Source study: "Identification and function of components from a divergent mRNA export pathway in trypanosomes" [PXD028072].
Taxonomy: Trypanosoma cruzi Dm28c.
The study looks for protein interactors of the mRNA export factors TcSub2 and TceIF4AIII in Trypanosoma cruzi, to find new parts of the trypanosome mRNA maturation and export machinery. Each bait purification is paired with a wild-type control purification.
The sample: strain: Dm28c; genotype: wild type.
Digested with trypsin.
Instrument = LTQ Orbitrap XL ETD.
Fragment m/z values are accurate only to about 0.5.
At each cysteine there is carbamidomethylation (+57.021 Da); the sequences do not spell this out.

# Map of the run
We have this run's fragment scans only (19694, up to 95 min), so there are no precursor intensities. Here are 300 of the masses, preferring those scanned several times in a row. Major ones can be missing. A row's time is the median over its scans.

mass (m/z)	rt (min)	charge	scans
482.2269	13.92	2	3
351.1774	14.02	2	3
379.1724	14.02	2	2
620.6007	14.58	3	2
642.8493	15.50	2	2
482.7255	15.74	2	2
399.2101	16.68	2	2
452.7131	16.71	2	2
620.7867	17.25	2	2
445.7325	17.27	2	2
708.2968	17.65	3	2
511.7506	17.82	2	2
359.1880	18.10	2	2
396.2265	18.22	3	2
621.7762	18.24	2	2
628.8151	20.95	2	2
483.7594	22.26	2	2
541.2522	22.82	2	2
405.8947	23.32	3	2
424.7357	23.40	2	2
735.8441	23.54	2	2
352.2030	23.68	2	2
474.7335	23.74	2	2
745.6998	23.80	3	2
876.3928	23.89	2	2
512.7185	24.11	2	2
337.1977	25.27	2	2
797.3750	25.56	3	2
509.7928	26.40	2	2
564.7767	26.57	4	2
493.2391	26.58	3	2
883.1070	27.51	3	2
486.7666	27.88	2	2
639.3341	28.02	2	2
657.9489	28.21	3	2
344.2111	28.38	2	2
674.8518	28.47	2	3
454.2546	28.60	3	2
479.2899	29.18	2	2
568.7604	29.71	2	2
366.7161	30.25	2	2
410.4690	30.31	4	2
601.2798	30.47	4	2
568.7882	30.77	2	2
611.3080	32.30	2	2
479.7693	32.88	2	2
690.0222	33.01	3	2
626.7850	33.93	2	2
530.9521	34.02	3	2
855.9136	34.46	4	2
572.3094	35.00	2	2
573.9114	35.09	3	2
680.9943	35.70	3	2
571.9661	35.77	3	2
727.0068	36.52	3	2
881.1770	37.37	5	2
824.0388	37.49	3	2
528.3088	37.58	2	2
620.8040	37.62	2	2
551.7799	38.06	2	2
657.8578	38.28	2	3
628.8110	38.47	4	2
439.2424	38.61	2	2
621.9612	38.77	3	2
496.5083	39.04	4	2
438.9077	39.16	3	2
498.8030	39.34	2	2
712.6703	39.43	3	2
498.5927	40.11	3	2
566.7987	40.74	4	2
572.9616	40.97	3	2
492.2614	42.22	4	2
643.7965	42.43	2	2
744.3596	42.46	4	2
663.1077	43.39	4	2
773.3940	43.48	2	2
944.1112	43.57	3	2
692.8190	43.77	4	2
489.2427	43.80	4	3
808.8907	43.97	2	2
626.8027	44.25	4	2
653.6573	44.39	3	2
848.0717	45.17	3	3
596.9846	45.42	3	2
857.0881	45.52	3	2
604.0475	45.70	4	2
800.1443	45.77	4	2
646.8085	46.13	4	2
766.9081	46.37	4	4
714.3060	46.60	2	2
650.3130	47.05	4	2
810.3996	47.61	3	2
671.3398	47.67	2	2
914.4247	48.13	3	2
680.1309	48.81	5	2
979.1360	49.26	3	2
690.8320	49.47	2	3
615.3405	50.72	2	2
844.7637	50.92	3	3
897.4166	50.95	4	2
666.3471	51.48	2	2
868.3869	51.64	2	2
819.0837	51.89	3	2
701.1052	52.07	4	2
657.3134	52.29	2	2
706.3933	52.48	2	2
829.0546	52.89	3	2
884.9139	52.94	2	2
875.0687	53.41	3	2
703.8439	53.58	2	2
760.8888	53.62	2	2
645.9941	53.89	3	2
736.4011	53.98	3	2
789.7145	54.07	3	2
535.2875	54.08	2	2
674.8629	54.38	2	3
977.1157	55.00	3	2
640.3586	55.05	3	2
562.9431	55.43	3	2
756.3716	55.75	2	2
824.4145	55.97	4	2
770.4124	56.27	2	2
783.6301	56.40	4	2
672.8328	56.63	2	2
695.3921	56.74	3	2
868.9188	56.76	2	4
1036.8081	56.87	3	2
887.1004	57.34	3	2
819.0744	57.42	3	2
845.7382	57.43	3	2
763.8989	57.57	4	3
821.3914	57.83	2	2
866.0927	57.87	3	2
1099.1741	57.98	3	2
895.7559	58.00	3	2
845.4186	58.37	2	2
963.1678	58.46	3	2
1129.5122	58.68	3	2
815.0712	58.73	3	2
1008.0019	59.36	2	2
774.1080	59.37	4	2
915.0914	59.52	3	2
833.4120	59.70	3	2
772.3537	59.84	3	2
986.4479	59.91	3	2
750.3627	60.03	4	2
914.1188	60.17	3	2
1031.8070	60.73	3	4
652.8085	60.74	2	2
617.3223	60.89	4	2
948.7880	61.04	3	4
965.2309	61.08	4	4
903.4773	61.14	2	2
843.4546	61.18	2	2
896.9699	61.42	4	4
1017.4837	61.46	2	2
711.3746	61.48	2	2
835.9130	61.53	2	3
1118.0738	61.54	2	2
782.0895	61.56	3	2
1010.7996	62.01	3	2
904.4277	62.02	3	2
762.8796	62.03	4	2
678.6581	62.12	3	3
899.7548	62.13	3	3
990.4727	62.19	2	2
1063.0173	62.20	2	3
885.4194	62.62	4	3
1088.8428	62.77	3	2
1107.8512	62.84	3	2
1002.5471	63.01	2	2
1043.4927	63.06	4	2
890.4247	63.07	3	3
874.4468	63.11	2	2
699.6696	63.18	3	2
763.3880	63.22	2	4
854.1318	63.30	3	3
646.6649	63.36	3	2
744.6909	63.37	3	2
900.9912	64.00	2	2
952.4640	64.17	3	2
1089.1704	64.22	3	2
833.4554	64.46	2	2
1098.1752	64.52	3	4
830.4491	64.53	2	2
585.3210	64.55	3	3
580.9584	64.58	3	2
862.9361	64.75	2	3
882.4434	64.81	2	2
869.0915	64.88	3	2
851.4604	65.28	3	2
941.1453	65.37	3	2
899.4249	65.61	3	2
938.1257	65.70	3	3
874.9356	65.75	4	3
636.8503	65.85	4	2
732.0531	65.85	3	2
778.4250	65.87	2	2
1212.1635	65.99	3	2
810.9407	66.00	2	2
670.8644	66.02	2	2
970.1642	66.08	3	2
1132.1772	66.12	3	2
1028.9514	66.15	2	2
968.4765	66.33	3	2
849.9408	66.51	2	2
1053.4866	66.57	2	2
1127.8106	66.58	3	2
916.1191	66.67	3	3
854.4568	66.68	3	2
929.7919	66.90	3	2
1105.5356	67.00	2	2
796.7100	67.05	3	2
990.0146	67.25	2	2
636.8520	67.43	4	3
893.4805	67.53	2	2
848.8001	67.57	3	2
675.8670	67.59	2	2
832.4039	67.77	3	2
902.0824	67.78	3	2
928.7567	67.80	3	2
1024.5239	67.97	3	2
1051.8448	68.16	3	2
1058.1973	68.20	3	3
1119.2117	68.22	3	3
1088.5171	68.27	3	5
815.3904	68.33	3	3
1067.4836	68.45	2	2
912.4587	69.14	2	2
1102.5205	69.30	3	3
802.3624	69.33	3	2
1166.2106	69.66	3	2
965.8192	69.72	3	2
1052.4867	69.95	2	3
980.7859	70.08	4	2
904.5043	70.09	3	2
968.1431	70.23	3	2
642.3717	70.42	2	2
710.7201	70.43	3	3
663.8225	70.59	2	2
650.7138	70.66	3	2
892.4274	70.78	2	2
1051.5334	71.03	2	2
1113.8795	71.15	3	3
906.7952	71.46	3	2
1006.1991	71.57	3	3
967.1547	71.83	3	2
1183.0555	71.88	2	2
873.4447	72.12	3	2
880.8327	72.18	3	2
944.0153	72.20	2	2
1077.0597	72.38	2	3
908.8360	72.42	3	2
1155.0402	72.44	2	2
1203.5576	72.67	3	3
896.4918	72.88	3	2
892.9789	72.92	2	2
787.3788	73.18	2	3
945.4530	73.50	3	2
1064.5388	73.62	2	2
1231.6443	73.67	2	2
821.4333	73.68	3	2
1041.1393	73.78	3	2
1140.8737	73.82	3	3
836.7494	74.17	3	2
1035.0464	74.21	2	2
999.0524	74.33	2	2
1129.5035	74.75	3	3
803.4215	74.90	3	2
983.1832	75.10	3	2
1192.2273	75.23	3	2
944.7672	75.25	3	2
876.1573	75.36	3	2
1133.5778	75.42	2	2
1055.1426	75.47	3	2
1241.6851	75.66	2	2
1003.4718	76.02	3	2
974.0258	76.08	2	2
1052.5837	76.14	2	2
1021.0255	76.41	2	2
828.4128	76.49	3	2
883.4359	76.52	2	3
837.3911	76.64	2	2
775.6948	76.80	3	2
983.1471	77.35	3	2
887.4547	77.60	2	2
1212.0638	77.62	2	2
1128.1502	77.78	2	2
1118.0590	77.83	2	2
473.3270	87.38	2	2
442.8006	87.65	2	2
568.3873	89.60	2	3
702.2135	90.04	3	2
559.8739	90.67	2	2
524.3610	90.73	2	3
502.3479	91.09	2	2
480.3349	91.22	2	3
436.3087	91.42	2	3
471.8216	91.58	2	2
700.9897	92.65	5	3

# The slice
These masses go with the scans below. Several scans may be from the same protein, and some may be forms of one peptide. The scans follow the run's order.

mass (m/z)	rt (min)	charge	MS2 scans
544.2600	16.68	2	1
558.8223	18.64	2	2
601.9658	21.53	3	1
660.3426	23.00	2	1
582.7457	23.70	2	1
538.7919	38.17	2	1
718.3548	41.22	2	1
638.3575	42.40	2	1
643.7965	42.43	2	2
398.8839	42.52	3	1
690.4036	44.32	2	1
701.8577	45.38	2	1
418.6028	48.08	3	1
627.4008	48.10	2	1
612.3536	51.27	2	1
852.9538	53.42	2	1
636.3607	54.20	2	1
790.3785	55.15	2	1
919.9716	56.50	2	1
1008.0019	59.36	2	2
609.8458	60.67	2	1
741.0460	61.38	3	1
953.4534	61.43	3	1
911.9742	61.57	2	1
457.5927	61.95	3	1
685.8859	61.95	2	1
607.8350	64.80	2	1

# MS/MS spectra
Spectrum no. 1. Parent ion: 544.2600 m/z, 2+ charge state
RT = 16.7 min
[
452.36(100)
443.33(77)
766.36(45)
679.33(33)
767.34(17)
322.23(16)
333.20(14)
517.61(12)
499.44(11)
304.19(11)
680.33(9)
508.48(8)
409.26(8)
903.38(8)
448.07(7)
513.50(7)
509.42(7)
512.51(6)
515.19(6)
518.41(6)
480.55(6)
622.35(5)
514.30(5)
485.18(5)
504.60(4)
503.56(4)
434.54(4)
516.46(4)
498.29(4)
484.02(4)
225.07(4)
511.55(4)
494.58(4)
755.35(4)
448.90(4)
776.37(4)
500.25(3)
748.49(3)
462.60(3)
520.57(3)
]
Proposed peptide: AIHSGSSDSAR - 0.99
Protein: Uncharacterized protein (TCDM_07495, V5DAE9)
Interpreted peaks: 333.20 y3, 679.33 y7, 766.36 y8, 903.38 y9, 452.36 y9^2, 322.23 b3, 409.26 b4, 755.35 b8, 443.33 y9-H2O^2, 304.19 b3-H2O, 680.33 y7 iso1, 767.34 y8 iso1

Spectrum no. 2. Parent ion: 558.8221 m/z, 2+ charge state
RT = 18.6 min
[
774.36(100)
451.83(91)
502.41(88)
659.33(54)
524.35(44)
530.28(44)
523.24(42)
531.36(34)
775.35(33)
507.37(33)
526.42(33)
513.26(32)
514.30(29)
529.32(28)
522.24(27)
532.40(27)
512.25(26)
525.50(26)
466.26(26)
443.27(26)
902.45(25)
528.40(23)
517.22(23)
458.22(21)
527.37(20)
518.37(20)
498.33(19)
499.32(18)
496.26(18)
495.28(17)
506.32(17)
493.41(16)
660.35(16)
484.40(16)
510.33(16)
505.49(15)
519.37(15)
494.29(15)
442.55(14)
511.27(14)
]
Proposed peptide: LTKDEQVKR - 0.99
Protein: Uncharacterized protein (TCDM_07495, V5DAE9)
Interpreted peaks: 530.28 y4, 659.33 y5, 774.36 y6, 902.45 y7, 451.83 y7^2, 502.41 y8^2, 458.22 b4, 660.35 y5 iso1, 775.35 y6 iso1

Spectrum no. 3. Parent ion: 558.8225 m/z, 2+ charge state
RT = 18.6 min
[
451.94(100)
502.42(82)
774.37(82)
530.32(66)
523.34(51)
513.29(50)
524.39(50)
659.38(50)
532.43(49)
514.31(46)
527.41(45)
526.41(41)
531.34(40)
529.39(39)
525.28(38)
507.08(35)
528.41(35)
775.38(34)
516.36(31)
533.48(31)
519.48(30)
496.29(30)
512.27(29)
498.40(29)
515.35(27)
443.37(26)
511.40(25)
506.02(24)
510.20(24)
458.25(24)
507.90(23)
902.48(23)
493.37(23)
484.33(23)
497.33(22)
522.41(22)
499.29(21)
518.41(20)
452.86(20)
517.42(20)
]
The same precursor as scan 2 and at about the same time. The peaks in common include scan 2's b4, y4, y5, y6, y7, y7^2 and y8^2.
Proposed peptide: LTKDEQVKR - 0.99
Protein: Uncharacterized protein (TCDM_07495, V5DAE9)
Interpreted peaks: 530.32 y4, 659.38 y5, 774.37 y6, 902.48 y7, 451.94 y7^2, 502.42 y8^2, 458.25 b4, 775.38 y6 iso1

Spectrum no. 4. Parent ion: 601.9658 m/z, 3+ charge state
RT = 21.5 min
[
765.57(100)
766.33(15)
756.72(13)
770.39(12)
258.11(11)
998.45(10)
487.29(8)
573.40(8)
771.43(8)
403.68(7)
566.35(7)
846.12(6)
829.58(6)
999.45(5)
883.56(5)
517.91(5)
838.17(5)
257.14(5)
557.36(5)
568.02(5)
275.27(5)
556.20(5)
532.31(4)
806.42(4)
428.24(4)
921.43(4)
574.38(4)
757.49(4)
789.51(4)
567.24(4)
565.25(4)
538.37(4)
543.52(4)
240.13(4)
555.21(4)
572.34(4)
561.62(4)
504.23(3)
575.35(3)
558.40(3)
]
Proposed peptide: INQREEIDSSKNDQK - 0.99
Protein: Uncharacterized protein (TCDM_07495, V5DAE9)
Interpreted peaks: 275.27 y2, 504.23 y4, 806.42 y7, 403.68 y7^2, 921.43 y8, 517.91 y9^2, 846.12 y14^2, 770.39 b6, 883.56 b7, 998.45 b8, 543.52 b9^2, 765.57 b13^2, 829.58 b14^2, 258.11 y2-NH3, 487.29 y4-NH3, 756.72 b13-H2O^2 or b13-NH3^2, 771.43 b6 iso1, 999.45 b8 iso1

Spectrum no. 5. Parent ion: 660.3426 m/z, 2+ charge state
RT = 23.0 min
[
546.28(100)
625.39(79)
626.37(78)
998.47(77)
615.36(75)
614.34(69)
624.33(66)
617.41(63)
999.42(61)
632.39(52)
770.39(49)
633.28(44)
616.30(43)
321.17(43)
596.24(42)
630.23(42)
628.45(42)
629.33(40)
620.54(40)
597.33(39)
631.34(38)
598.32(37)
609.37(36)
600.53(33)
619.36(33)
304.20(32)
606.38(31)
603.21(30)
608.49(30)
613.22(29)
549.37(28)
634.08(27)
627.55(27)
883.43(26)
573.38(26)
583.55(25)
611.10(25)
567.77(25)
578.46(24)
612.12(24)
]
Proposed peptide: INQREEIDSSK picked at isotope +1 - 0.90
Protein: Uncharacterized protein (TCDM_07495, V5DAE9)
Interpreted peaks: 321.17 y3, 549.37 y5, 546.28 y9^2, 603.21 y10^2, 770.39 b6, 883.43 b7, 998.47 b8, 999.42 b8 iso1

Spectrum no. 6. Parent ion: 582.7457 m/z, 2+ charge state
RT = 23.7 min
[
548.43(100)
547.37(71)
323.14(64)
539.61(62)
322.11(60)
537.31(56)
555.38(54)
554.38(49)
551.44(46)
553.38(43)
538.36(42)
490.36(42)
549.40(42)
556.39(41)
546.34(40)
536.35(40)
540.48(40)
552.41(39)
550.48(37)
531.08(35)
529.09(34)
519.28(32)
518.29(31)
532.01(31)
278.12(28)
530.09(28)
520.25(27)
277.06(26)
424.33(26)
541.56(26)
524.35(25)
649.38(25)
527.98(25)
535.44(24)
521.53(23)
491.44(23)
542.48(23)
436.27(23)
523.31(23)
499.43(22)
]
Proposed peptide: NTTDDQPMDK - 0.45
Protein: Uncharacterized protein (TCDM_07495, V5DAE9), if the peptide is right
Interpreted peaks: 490.36 y4

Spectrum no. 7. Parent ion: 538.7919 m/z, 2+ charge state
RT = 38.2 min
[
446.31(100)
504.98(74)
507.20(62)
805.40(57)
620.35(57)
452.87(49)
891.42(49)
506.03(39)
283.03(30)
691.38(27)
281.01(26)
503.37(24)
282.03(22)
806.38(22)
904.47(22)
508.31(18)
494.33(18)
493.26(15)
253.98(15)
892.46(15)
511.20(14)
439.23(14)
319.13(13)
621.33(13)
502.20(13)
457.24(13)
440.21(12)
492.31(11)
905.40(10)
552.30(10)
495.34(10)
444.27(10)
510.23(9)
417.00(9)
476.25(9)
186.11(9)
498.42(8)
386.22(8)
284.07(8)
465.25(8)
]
Proposed peptide: ATVNAICISK - 0.99
Protein: Cilia- and flagella-associated protein 52 (TCDM_07459, V5BIZ5)
Interpreted peaks: 507.20 y4, 620.35 y5, 691.38 y6, 805.40 y7, 904.47 y8, 452.87 y8^2, 503.37 y9^2, 386.22 b4, 457.24 b5, 439.23 b5-H2O, 552.30 b6-H2O, 508.31 y4 iso1, 621.33 y5 iso1, 806.38 y7 iso1, 905.40 y8 iso1

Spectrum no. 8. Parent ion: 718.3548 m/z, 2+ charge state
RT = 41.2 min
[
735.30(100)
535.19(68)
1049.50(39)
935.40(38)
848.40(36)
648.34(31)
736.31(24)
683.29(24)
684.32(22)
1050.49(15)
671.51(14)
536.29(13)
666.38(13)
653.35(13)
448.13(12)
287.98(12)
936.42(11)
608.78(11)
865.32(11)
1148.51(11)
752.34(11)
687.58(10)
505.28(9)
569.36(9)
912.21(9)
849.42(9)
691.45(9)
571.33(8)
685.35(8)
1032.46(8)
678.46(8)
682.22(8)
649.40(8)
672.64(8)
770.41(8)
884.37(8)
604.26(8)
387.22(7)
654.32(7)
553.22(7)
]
Proposed peptide: TGEVNSLSISTDGR - 0.99
Protein: Cilia- and flagella-associated protein 52 (TCDM_07459, V5BIZ5)
Interpreted peaks: 448.13 y4, 535.19 y5, 648.34 y6, 735.30 y7, 848.40 y8, 935.40 y9, 1049.50 y10, 1148.51 y11, 287.98 b3, 387.22 b4, 1032.46 y10-NH3, 571.33 b6-NH3, 683.29 b7-H2O, 770.41 b8-H2O, 884.37 b9-NH3, 536.29 y5 iso1, 649.40 y6 iso1, 736.31 y7 iso1, 849.42 y8 iso1, 936.42 y9 iso1, 1050.49 y10 iso1

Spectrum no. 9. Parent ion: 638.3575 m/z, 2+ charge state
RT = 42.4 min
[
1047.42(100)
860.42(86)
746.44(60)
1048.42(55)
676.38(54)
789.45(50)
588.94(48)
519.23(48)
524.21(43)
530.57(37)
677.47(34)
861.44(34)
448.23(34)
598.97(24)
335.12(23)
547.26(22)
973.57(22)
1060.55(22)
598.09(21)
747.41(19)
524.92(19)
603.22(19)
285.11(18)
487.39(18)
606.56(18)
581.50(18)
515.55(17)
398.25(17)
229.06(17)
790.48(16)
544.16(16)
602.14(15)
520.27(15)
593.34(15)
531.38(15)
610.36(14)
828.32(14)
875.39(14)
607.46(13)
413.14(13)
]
Proposed peptide: NTSIAIEMIKR - 0.99
Protein: Uncharacterized protein (TCDM_07495, V5DAE9)
Interpreted peaks: 547.26 y4, 676.38 y5, 789.45 y6, 1060.55 y9, 581.50 y10^2, 285.11 b3-H2O or y2-H2O, 398.25 b4-H2O or y3-H2O, 487.39 b5 or y8^2, 860.42 y7 or b8, 973.57 y8 or b9, 790.48 y6 iso1

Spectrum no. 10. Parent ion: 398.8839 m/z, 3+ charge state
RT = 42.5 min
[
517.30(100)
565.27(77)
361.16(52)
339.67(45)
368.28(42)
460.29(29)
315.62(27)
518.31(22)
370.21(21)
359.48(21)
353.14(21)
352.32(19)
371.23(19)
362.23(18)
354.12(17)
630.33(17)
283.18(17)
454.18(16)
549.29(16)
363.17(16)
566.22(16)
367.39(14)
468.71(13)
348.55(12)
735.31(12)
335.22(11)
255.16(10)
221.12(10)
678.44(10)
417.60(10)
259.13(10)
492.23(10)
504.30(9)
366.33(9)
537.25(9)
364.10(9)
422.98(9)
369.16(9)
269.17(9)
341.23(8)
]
Proposed peptide: HLEGQLGVWR - 0.90
Protein: Uncharacterized protein (TCDM_07495, V5DAE9)
Interpreted peaks: 361.16 y2, 460.29 y3, 517.30 y4, 259.13 y4^2, 630.33 y5, 315.62 y5^2, 565.27 b5, 283.18 b5^2, 339.67 b6^2, 735.31 b7, 368.28 b7^2, 362.23 y2 iso1, 518.31 y4 iso1, 566.22 b5 iso1

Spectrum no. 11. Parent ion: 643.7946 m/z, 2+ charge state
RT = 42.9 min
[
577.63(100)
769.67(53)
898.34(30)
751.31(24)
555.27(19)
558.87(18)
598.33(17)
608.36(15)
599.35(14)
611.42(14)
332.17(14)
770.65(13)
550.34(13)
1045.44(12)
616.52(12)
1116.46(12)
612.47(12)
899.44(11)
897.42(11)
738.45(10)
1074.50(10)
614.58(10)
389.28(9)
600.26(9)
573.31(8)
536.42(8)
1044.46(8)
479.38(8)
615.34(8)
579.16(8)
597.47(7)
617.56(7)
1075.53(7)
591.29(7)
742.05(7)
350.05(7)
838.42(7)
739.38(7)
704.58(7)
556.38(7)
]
Proposed peptide: AVAFFNSNCEK - 0.95
Protein: Cilia- and flagella-associated protein 52 (TCDM_07459, V5BIZ5)
Interpreted peaks: 550.34 y4, 751.31 y6, 898.34 y7, 1045.44 y8, 1116.46 y9, 558.87 y9^2, 608.36 y10^2, 389.28 b4, 536.42 b5, 899.44 y7 iso1

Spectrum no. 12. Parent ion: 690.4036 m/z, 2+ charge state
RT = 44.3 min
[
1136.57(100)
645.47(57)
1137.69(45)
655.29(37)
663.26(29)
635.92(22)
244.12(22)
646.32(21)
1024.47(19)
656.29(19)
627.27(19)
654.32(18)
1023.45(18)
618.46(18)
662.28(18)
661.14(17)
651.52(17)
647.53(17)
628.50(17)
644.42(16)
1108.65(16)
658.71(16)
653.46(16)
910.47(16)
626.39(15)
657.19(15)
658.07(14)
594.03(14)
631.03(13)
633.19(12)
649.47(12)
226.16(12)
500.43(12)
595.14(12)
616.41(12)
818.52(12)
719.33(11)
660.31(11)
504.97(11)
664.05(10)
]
Proposed peptide: RAEQGLPSALLPK - 0.90
Protein: Uncharacterized protein (TCDM_07495, V5DAE9)
Interpreted peaks: 244.12 y2, 655.29 b6, 910.47 b9, 1023.45 b10, 1136.57 b11, 226.16 y2-H2O, 627.27 a6, 656.29 b6 iso1, 1137.69 b11 iso1

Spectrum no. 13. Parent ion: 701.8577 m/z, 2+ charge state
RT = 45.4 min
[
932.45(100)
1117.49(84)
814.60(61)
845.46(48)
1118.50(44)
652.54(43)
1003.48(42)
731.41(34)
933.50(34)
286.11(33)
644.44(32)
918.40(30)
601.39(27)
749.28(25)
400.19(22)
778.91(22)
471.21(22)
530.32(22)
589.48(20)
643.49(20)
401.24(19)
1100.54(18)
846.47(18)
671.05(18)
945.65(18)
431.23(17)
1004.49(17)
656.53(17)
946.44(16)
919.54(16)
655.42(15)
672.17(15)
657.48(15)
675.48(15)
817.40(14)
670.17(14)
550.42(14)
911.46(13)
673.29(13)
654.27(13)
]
Proposed peptide: VWNASNSNELLR - 0.99
Protein: Cilia- and flagella-associated protein 52 (TCDM_07459, V5BIZ5)
Interpreted peaks: 401.24 y3, 530.32 y4, 644.44 y5, 731.41 y6, 845.46 y7, 932.45 y8, 1003.48 y9, 1117.49 y10, 652.54 y11^2, 286.11 b2, 400.19 b3, 471.21 b4, 1100.54 y10-NH3, 550.42 y10-H2O^2, 643.49 y11-H2O^2, 654.27 b6-H2O, 846.47 y7 iso1, 933.50 y8 iso1, 1004.49 y9 iso1, 1118.50 y10 iso1

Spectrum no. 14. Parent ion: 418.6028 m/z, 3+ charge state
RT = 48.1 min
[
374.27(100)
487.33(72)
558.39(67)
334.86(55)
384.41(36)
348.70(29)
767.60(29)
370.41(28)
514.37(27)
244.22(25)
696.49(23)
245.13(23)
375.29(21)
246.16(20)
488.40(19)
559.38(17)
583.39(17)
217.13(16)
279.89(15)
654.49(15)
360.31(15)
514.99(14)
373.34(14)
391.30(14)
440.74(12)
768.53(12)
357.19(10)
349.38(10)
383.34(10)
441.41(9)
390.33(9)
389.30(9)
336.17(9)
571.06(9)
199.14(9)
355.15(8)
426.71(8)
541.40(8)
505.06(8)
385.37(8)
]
Proposed peptide: LLKEVLALQAR - 0.99
Protein: Uncharacterized protein (TCDM_07495, V5DAE9)
Interpreted peaks: 246.16 y2, 374.27 y3, 487.33 y4, 244.22 y4^2, 558.39 y5, 279.89 y5^2, 336.17 y6^2, 514.37 y9^2, 571.06 y10^2, 583.39 b5, 696.49 b6, 348.70 b6^2, 767.60 b7, 384.41 b7^2, 440.74 b8^2, 505.06 b9^2, 357.19 y3-NH3, 199.14 a2, 375.29 y3 iso1, 488.40 y4 iso1, 559.38 y5 iso1, 768.53 b7 iso1

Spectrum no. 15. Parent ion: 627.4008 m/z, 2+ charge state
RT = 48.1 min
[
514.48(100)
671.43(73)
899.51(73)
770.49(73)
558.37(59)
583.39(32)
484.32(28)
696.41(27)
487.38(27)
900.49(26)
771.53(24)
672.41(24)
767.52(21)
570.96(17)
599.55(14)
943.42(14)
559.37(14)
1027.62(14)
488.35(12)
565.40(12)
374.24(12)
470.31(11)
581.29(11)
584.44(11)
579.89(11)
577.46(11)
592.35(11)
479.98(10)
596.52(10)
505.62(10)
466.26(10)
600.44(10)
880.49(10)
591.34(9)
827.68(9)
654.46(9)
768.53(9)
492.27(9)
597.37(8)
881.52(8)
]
The same neutral mass as scan 14, at another charge and at about the same time. The peaks in common include scan 14's b5, b6, b7, y3, y4, y5, y9^2 and y10^2.
Proposed peptide: LLKEVLALQAR - 0.99
Protein: Uncharacterized protein (TCDM_07495, V5DAE9)
Interpreted peaks: 374.24 y3, 487.38 y4, 558.37 y5, 671.43 y6, 770.49 y7, 899.51 y8, 1027.62 y9, 514.48 y9^2, 570.96 y10^2, 484.32 b4, 583.39 b5, 696.41 b6, 767.52 b7, 880.49 b8, 470.31 y4-NH3, 466.26 b4-H2O, 565.40 b5-H2O, 559.37 y5 iso1, 584.44 b5 iso1, 672.41 y6 iso1, 768.53 b7 iso1, 771.53 y7 iso1, 900.49 y8 iso1

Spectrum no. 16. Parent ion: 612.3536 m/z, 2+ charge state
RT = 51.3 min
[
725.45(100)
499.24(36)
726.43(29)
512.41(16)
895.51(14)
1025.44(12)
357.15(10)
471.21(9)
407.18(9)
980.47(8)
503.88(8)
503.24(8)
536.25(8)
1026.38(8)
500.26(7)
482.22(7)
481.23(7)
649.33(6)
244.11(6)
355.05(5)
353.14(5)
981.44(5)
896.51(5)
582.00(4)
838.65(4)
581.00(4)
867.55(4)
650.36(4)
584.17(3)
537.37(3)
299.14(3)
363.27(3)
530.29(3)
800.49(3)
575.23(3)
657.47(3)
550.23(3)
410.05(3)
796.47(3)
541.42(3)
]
Compared with scan 12, the neutral mass is about 156.10 Da lighter. The peaks in common include that scan's y2. Moved by the same mass: scan 12's b6 to 499.24 (b5 here), b10 to 867.55 (b9 here), b11 to 980.47 (b10 here).
Proposed peptide: AEQGLPSALLPK - 0.99
Protein: Uncharacterized protein (TCDM_07495, V5DAE9)
Interpreted peaks: 244.11 y2, 357.15 y3, 541.42 y5, 725.45 y7, 363.27 y7^2, 838.65 y8, 895.51 y9, 512.41 y10^2, 499.24 b5, 867.55 b9, 980.47 b10, 503.24 y10-H2O^2, 481.23 b5-H2O, 482.22 b5-NH3, 471.21 a5, 500.26 b5 iso1, 726.43 y7 iso1, 896.51 y9 iso1, 981.44 b10 iso1

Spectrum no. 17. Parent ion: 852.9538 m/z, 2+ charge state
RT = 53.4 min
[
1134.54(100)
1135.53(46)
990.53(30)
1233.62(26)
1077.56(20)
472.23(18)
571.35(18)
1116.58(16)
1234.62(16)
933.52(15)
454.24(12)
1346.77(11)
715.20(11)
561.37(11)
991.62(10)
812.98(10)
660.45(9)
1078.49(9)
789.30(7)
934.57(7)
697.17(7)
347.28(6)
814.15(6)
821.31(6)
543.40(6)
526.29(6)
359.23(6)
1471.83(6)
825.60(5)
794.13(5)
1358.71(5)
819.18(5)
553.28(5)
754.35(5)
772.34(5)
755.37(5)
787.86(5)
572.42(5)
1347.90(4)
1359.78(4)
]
Proposed peptide: SGDVLVGSGSGEVTLLSK - 0.99
Protein: Cilia- and flagella-associated protein 52 (TCDM_07459, V5BIZ5)
Interpreted peaks: 347.28 y3, 561.37 y5, 660.45 y6, 933.52 y9, 990.53 y10, 1077.56 y11, 1134.54 y12, 1233.62 y13, 1346.77 y14, 359.23 b4, 472.23 b5, 571.35 b6, 715.20 b8, 772.34 b9, 1358.71 b15, 1471.83 b16, 454.24 b5-H2O, 553.28 b6-H2O, 754.35 b9-H2O, 1116.58 y12-H2O or a13, 572.42 b6 iso1, 934.57 y9 iso1, 991.62 y10 iso1, 1078.49 y11 iso1, 1135.53 y12 iso1, 1234.62 y13 iso1, 1347.90 y14 iso1, 1359.78 b15 iso1

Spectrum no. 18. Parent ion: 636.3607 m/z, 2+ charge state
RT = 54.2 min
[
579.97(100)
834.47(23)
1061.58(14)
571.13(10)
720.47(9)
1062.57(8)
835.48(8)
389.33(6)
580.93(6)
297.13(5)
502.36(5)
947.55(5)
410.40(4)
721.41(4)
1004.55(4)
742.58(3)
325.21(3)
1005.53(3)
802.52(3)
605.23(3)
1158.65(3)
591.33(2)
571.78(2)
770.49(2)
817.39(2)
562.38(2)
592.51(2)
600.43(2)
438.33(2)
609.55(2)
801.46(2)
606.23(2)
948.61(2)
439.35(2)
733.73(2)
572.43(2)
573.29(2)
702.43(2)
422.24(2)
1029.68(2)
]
Proposed peptide: LPGGINSMILTR - 0.99
Protein: Cilia- and flagella-associated protein 52 (TCDM_07459, V5BIZ5)
Interpreted peaks: 389.33 y3, 502.36 y4, 720.47 y6, 834.47 y7, 947.55 y8, 1004.55 y9, 1061.58 y10, 1158.65 y11, 579.97 y11^2, 325.21 b4, 438.33 b5, 770.49 b8, 702.43 y6-H2O, 817.39 y7-NH3, 571.13 y11-H2O^2, 297.13 a4, 410.40 a5, 721.41 y6 iso1, 835.48 y7 iso1, 948.61 y8 iso1, 1005.53 y9 iso1, 1062.57 y10 iso1

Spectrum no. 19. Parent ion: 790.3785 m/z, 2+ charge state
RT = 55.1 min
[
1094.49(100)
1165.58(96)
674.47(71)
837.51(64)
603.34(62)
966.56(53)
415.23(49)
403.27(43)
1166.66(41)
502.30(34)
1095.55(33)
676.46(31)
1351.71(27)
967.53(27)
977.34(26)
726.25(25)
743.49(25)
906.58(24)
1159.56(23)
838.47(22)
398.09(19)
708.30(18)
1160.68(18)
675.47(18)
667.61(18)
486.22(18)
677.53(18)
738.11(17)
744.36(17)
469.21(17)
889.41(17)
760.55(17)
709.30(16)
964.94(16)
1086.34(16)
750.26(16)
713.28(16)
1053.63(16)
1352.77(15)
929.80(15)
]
Proposed peptide: NNWAQEYATVIDR - 0.99
Protein: Uncharacterized protein (TCDM_07495, V5DAE9)
Interpreted peaks: 403.27 y3, 502.30 y4, 603.34 y5, 674.47 y6, 837.51 y7, 966.56 y8, 1094.49 y9, 1165.58 y10, 1351.71 y11, 676.46 y11^2, 415.23 b3, 486.22 b4, 743.49 b6, 977.34 b8, 398.09 b3-NH3, 469.21 b4-NH3, 726.25 b6-NH3, 889.41 b7-NH3, 1159.56 b10-H2O, 675.47 y6 iso1, 838.47 y7 iso1, 967.53 y8 iso1, 1095.55 y9 iso1, 1160.68 b10-H2O iso1, 1166.66 y10 iso1, 1352.77 y11 iso1

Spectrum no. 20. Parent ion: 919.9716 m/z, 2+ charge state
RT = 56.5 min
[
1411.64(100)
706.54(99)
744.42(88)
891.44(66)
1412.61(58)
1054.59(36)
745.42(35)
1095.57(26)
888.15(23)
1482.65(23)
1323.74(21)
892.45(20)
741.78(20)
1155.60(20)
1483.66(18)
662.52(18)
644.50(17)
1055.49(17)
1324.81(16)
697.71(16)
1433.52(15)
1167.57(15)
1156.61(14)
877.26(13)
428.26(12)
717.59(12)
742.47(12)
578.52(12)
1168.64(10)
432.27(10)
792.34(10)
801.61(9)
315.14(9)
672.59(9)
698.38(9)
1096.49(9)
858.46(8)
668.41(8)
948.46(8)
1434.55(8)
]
Proposed peptide: ISGVAPM[Oxidation]LYFPTNPTSK - 0.90
Protein: Uncharacterized protein (TCDM_07495, V5DAE9)
Interpreted peaks: 432.27 y4, 744.42 y7, 891.44 y8, 1054.59 y9, 1167.57 y10, 1411.64 y12, 706.54 y12^2, 1482.65 y13, 741.78 y13^2, 428.26 b5, 948.46 b9, 1095.57 b10, 745.42 y7 iso1, 892.45 y8 iso1, 1055.49 y9 iso1, 1096.49 b10 iso1, 1168.64 y10 iso1, 1412.61 y12 iso1, 1483.66 y13 iso1

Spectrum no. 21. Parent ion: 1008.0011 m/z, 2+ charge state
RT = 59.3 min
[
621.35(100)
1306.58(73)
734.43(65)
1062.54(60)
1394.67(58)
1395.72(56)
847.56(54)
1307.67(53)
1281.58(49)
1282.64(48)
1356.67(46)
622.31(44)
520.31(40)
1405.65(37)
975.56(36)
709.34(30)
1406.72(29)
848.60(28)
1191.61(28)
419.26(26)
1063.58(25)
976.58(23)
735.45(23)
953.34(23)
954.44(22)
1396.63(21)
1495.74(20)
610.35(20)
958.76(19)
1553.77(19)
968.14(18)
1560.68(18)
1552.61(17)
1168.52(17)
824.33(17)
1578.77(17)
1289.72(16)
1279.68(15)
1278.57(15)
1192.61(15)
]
Proposed peptide: AVEYFVDESQLLTTGTNK - 0.99
Protein: Cilia- and flagella-associated protein 52 (TCDM_07459, V5BIZ5)
Interpreted peaks: 419.26 y4, 520.31 y5, 621.35 y6, 734.43 y7, 847.56 y8, 975.56 y9, 1062.54 y10, 1191.61 y11, 1306.58 y12, 1405.65 y13, 610.35 b5, 709.34 b6, 824.33 b7, 953.34 b8, 1168.52 b10, 1281.58 b11, 1394.67 b12, 1495.74 b13, 1578.77 b14-H2O, 622.31 y6 iso1, 735.45 y7 iso1, 848.60 y8 iso1, 976.58 y9 iso1, 1063.58 y10 iso1, 1192.61 y11 iso1, 1282.64 b11 iso1, 1307.67 y12 iso1, 1395.72 b12 iso1, 1406.72 y13 iso1

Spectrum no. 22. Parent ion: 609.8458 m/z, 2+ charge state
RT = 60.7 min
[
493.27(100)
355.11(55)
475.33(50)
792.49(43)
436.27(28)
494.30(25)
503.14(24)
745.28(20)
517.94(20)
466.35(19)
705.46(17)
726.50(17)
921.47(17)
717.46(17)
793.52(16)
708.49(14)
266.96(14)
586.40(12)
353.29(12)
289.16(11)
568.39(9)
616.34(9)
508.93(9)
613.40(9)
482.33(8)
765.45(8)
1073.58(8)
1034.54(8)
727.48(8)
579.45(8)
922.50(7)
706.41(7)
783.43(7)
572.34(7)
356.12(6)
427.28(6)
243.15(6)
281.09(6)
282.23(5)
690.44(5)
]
Proposed peptide: LALESVIGFGGR - 0.99
Protein: Cilia- and flagella-associated protein 52 (TCDM_07459, V5BIZ5)
Interpreted peaks: 289.16 y3, 436.27 y4, 493.27 y5, 705.46 y7, 353.29 y7^2, 792.49 y8, 921.47 y9, 1034.54 y10, 517.94 y10^2, 427.28 b4, 613.40 b6, 726.50 b7, 783.43 b8, 475.33 y5-H2O, 508.93 y10-H2O^2, 708.49 b7-H2O, 765.45 b8-H2O, 494.30 y5 iso1, 706.41 y7 iso1, 727.48 b7 iso1, 793.52 y8 iso1, 922.50 y9 iso1

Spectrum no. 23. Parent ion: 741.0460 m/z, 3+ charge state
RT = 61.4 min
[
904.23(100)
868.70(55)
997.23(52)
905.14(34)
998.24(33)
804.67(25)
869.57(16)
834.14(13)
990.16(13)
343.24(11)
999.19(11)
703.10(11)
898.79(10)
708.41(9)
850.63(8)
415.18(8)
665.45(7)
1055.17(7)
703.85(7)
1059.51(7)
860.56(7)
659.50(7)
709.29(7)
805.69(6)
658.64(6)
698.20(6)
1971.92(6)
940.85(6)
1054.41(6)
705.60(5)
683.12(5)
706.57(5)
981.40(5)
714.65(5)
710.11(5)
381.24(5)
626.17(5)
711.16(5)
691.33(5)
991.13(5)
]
Proposed peptide: NNWAQEYATVIDREIVTAK - 0.90
Protein: Uncharacterized protein (TCDM_07495, V5DAE9)
Interpreted peaks: 658.64 y12^2, 804.67 y14^2, 868.70 y15^2, 904.23 y16^2, 997.23 y17^2, 1054.41 y18^2, 415.18 b3, 343.24 y9-H2O^3 or y9-NH3^3, 703.10 y18^3 or b12^2

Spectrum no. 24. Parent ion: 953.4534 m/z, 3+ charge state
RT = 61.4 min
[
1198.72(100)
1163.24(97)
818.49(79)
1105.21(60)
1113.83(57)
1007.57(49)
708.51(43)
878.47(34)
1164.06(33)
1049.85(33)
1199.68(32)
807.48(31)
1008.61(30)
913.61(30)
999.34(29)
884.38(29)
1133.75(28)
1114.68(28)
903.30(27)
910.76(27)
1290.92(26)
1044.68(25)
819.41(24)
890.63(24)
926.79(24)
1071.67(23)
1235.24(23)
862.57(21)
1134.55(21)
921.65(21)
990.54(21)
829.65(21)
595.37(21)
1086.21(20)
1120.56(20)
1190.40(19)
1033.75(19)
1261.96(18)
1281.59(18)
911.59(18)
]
Proposed peptide: YDALAVQTTECDDKQIEAVLQEYR - 0.99
Protein: Uncharacterized protein (TCDM_07495, V5DAE9)
Interpreted peaks: 595.37 y4, 708.51 y5, 807.48 y6, 878.47 y7, 1007.57 y8, 1120.56 y9, 884.38 y14^2, 999.34 y16^2, 1049.85 y17^2, 1113.83 y18^2, 1163.24 y19^2, 1198.72 y20^2, 1290.92 y22^2, 862.57 b8, 926.79 b16^2, 1008.61 y8 iso1

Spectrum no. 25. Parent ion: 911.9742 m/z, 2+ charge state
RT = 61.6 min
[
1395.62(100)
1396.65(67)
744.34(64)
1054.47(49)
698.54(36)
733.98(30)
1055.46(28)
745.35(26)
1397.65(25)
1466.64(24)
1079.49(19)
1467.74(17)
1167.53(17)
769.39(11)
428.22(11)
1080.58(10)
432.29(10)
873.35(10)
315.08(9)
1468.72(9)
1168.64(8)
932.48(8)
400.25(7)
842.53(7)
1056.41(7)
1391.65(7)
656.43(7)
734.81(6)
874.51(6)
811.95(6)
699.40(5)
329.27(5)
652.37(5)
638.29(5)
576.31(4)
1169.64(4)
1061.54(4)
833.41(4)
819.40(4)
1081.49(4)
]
Against scan 20, the neutral mass is about 15.99 Da lighter. Shared peaks include that scan's b5, y4, y7, y9 and y10. Shifted by that mass, divided by the ion's charge: that scan's b9 to 932.48, b10 to 1079.49, y12 to 1395.62, y12^2 to 698.54, y13 to 1466.64.
Proposed peptide: ISGVAPMLYFPTNPTSK - 0.99
Protein: Uncharacterized protein (TCDM_07495, V5DAE9)
Interpreted peaks: 432.29 y4, 744.34 y7, 1054.47 y9, 1167.53 y10, 1395.62 y12, 698.54 y12^2, 1466.64 y13, 733.98 y13^2, 811.95 y15^2, 428.22 b5, 656.43 b7, 769.39 b8, 932.48 b9, 1079.49 b10, 1391.65 b13, 873.35 y8-H2O, 638.29 b7-H2O, 1061.54 b10-H2O, 329.27 a4, 400.25 a5, 745.35 y7 iso1, 874.51 y8-H2O iso1, 1055.46 y9 iso1, 1080.58 b10 iso1, 1168.64 y10 iso1, 1396.65 y12 iso1, 1467.74 y13 iso1

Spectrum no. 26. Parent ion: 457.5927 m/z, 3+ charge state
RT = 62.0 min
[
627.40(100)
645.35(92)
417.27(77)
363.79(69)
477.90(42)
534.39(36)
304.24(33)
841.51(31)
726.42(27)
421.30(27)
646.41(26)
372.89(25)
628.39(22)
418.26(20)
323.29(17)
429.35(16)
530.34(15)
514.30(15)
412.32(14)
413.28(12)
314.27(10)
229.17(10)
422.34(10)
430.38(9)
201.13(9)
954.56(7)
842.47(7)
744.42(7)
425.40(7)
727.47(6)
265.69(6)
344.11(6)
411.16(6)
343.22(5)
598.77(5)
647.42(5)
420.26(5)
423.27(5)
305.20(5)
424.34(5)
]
Proposed peptide: RLDELVDLLER - 0.99
Protein: Uncharacterized protein (TCDM_07495, V5DAE9)
Interpreted peaks: 304.24 y2, 417.27 y3, 530.34 y4, 265.69 y4^2, 645.35 y5, 323.29 y5^2, 744.42 y6, 372.89 y6^2, 429.35 y7^2, 514.30 b4, 627.40 b5, 726.42 b6, 363.79 b6^2, 841.51 b7, 421.30 b7^2, 954.56 b8, 477.90 b8^2, 534.39 b9^2, 420.26 y7-H2O^2, 412.32 b7-H2O^2, 314.27 b5^2 or y5-H2O^2, 418.26 y3 iso1, 628.39 b5 iso1, 646.41 y5 iso1, 842.47 b7 iso1

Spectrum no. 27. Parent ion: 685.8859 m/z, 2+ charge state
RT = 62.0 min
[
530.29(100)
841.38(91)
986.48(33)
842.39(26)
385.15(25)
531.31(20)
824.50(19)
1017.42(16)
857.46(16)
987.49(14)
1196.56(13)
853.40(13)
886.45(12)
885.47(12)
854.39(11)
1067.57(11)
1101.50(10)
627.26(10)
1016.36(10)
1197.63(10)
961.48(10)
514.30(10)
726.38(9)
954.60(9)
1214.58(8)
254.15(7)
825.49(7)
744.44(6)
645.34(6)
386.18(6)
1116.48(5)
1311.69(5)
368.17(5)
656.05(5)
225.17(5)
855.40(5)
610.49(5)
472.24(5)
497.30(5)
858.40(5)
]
Same neutral mass as scan 26, at another charge and at about the same time. The peaks in common include that scan's b4, b5, b6, b7, b8, y4, y5 and y6.
Proposed peptide: RLDELVDLLER - 0.99
Protein: Uncharacterized protein (TCDM_07495, V5DAE9)
Interpreted peaks: 530.29 y4, 645.34 y5, 744.44 y6, 857.46 y7, 986.48 y8, 1101.50 y9, 1214.58 y10, 385.15 b3, 514.30 b4, 627.26 b5, 726.38 b6, 841.38 b7, 954.60 b8, 1067.57 b9, 1196.56 b10, 368.17 b3-NH3, 497.30 b4-NH3, 386.18 b3 iso1, 531.31 y4 iso1, 842.39 b7 iso1, 858.40 y7 iso1, 987.49 y8 iso1, 1197.63 b10 iso1

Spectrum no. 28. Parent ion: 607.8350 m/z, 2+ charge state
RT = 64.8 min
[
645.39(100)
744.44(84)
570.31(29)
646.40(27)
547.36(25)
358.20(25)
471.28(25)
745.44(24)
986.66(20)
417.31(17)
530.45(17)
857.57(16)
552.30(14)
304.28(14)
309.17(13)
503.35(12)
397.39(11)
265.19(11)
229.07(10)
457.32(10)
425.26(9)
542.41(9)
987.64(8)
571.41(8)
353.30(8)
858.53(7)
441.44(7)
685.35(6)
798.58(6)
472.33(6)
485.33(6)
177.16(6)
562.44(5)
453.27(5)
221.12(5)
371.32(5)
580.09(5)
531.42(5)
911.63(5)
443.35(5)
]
Relative to scan 26, this peptide measures about 156.10 Da lighter. The peaks in common include that scan's y2, y3, y4, y5 and y6. Moved by the same mass: scan 26's b4 to 358.20 (b3 here), b5 to 471.28 (b4 here), b6 to 570.31 (b5 here), b7 to 685.35 (b6 here), b8 to 798.58 (b7 here).
Proposed peptide: LDELVDLLER - 0.99
Protein: Uncharacterized protein (TCDM_07495, V5DAE9)
Interpreted peaks: 304.28 y2, 417.31 y3, 530.45 y4, 645.39 y5, 744.44 y6, 857.57 y7, 986.66 y8, 229.07 b2, 358.20 b3, 471.28 b4, 570.31 b5, 685.35 b6, 798.58 b7, 911.63 b8, 453.27 b4-H2O, 552.30 b5-H2O, 443.35 a4, 542.41 y9-H2O^2 or a5, 472.33 b4 iso1, 531.42 y4 iso1, 571.41 b5 iso1, 646.40 y5 iso1, 745.44 y6 iso1, 858.53 y7 iso1, 987.64 y8 iso1

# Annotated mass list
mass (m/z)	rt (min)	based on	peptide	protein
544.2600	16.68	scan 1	AIHSGSSDSAR	Uncharacterized protein (V5DAE9)
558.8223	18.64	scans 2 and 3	LTKDEQVKR	Uncharacterized protein (V5DAE9)
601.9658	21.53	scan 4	INQREEIDSSKNDQK	Uncharacterized protein (V5DAE9)
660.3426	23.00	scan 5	INQREEIDSSK picked at isotope +1	Uncharacterized protein (V5DAE9)
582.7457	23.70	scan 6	NTTDDQPMDK (only a guess)	Uncharacterized protein (V5DAE9), if the peptide is right
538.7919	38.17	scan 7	ATVNAICISK	Cilia- and flagella-associated protein 52 (V5BIZ5)
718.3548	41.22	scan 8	TGEVNSLSISTDGR	Cilia- and flagella-associated protein 52 (V5BIZ5)
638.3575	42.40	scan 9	NTSIAIEMIKR	Uncharacterized protein (V5DAE9)
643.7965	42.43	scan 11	AVAFFNSNCEK	Cilia- and flagella-associated protein 52 (V5BIZ5)
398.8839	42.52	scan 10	HLEGQLGVWR	Uncharacterized protein (V5DAE9)
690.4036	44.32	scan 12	RAEQGLPSALLPK	Uncharacterized protein (V5DAE9)
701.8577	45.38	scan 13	VWNASNSNELLR	Cilia- and flagella-associated protein 52 (V5BIZ5)
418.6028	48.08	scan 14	LLKEVLALQAR	Uncharacterized protein (V5DAE9)
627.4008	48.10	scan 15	LLKEVLALQAR	Uncharacterized protein (V5DAE9)
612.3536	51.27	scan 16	AEQGLPSALLPK	Uncharacterized protein (V5DAE9)
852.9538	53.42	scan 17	SGDVLVGSGSGEVTLLSK	Cilia- and flagella-associated protein 52 (V5BIZ5)
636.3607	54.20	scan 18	LPGGINSMILTR	Cilia- and flagella-associated protein 52 (V5BIZ5)
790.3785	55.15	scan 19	NNWAQEYATVIDR	Uncharacterized protein (V5DAE9)
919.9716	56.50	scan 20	ISGVAPM[Oxidation]LYFPTNPTSK	Uncharacterized protein (V5DAE9)
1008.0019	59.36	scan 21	AVEYFVDESQLLTTGTNK	Cilia- and flagella-associated protein 52 (V5BIZ5)
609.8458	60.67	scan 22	LALESVIGFGGR	Cilia- and flagella-associated protein 52 (V5BIZ5)
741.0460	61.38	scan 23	NNWAQEYATVIDREIVTAK	Uncharacterized protein (V5DAE9)
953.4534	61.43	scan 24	YDALAVQTTECDDKQIEAVLQEYR	Uncharacterized protein (V5DAE9)
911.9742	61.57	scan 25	ISGVAPMLYFPTNPTSK	Uncharacterized protein (V5DAE9)
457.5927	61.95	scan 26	RLDELVDLLER	Uncharacterized protein (V5DAE9)
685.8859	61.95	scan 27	RLDELVDLLER	Uncharacterized protein (V5DAE9)
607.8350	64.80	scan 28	LDELVDLLER	Uncharacterized protein (V5DAE9)

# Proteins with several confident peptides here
- Scans 1, 2, 3, 4, 5, 9, 10, 12, 14, 15, 16, 19, 20, 23, 24, 25, 26, 27 and 28: 15 peptides of Uncharacterized protein (TCDM_07495, V5DAE9). These scans cover residues 17-53, 160-191, 195-218, 225-235, 253-262, 327-337 and 340-365 of its 370 residues. Scan 6 may belong here too.
- Scans 7, 8, 11, 13, 17, 18, 21 and 22: 8 peptides of Cilia- and flagella-associated protein 52 (TCDM_07459, V5BIZ5). These scans cover residues 12-23, 159-169, 246-275, 353-364, 468-477, 513-530 and 551-564 of its 630 residues.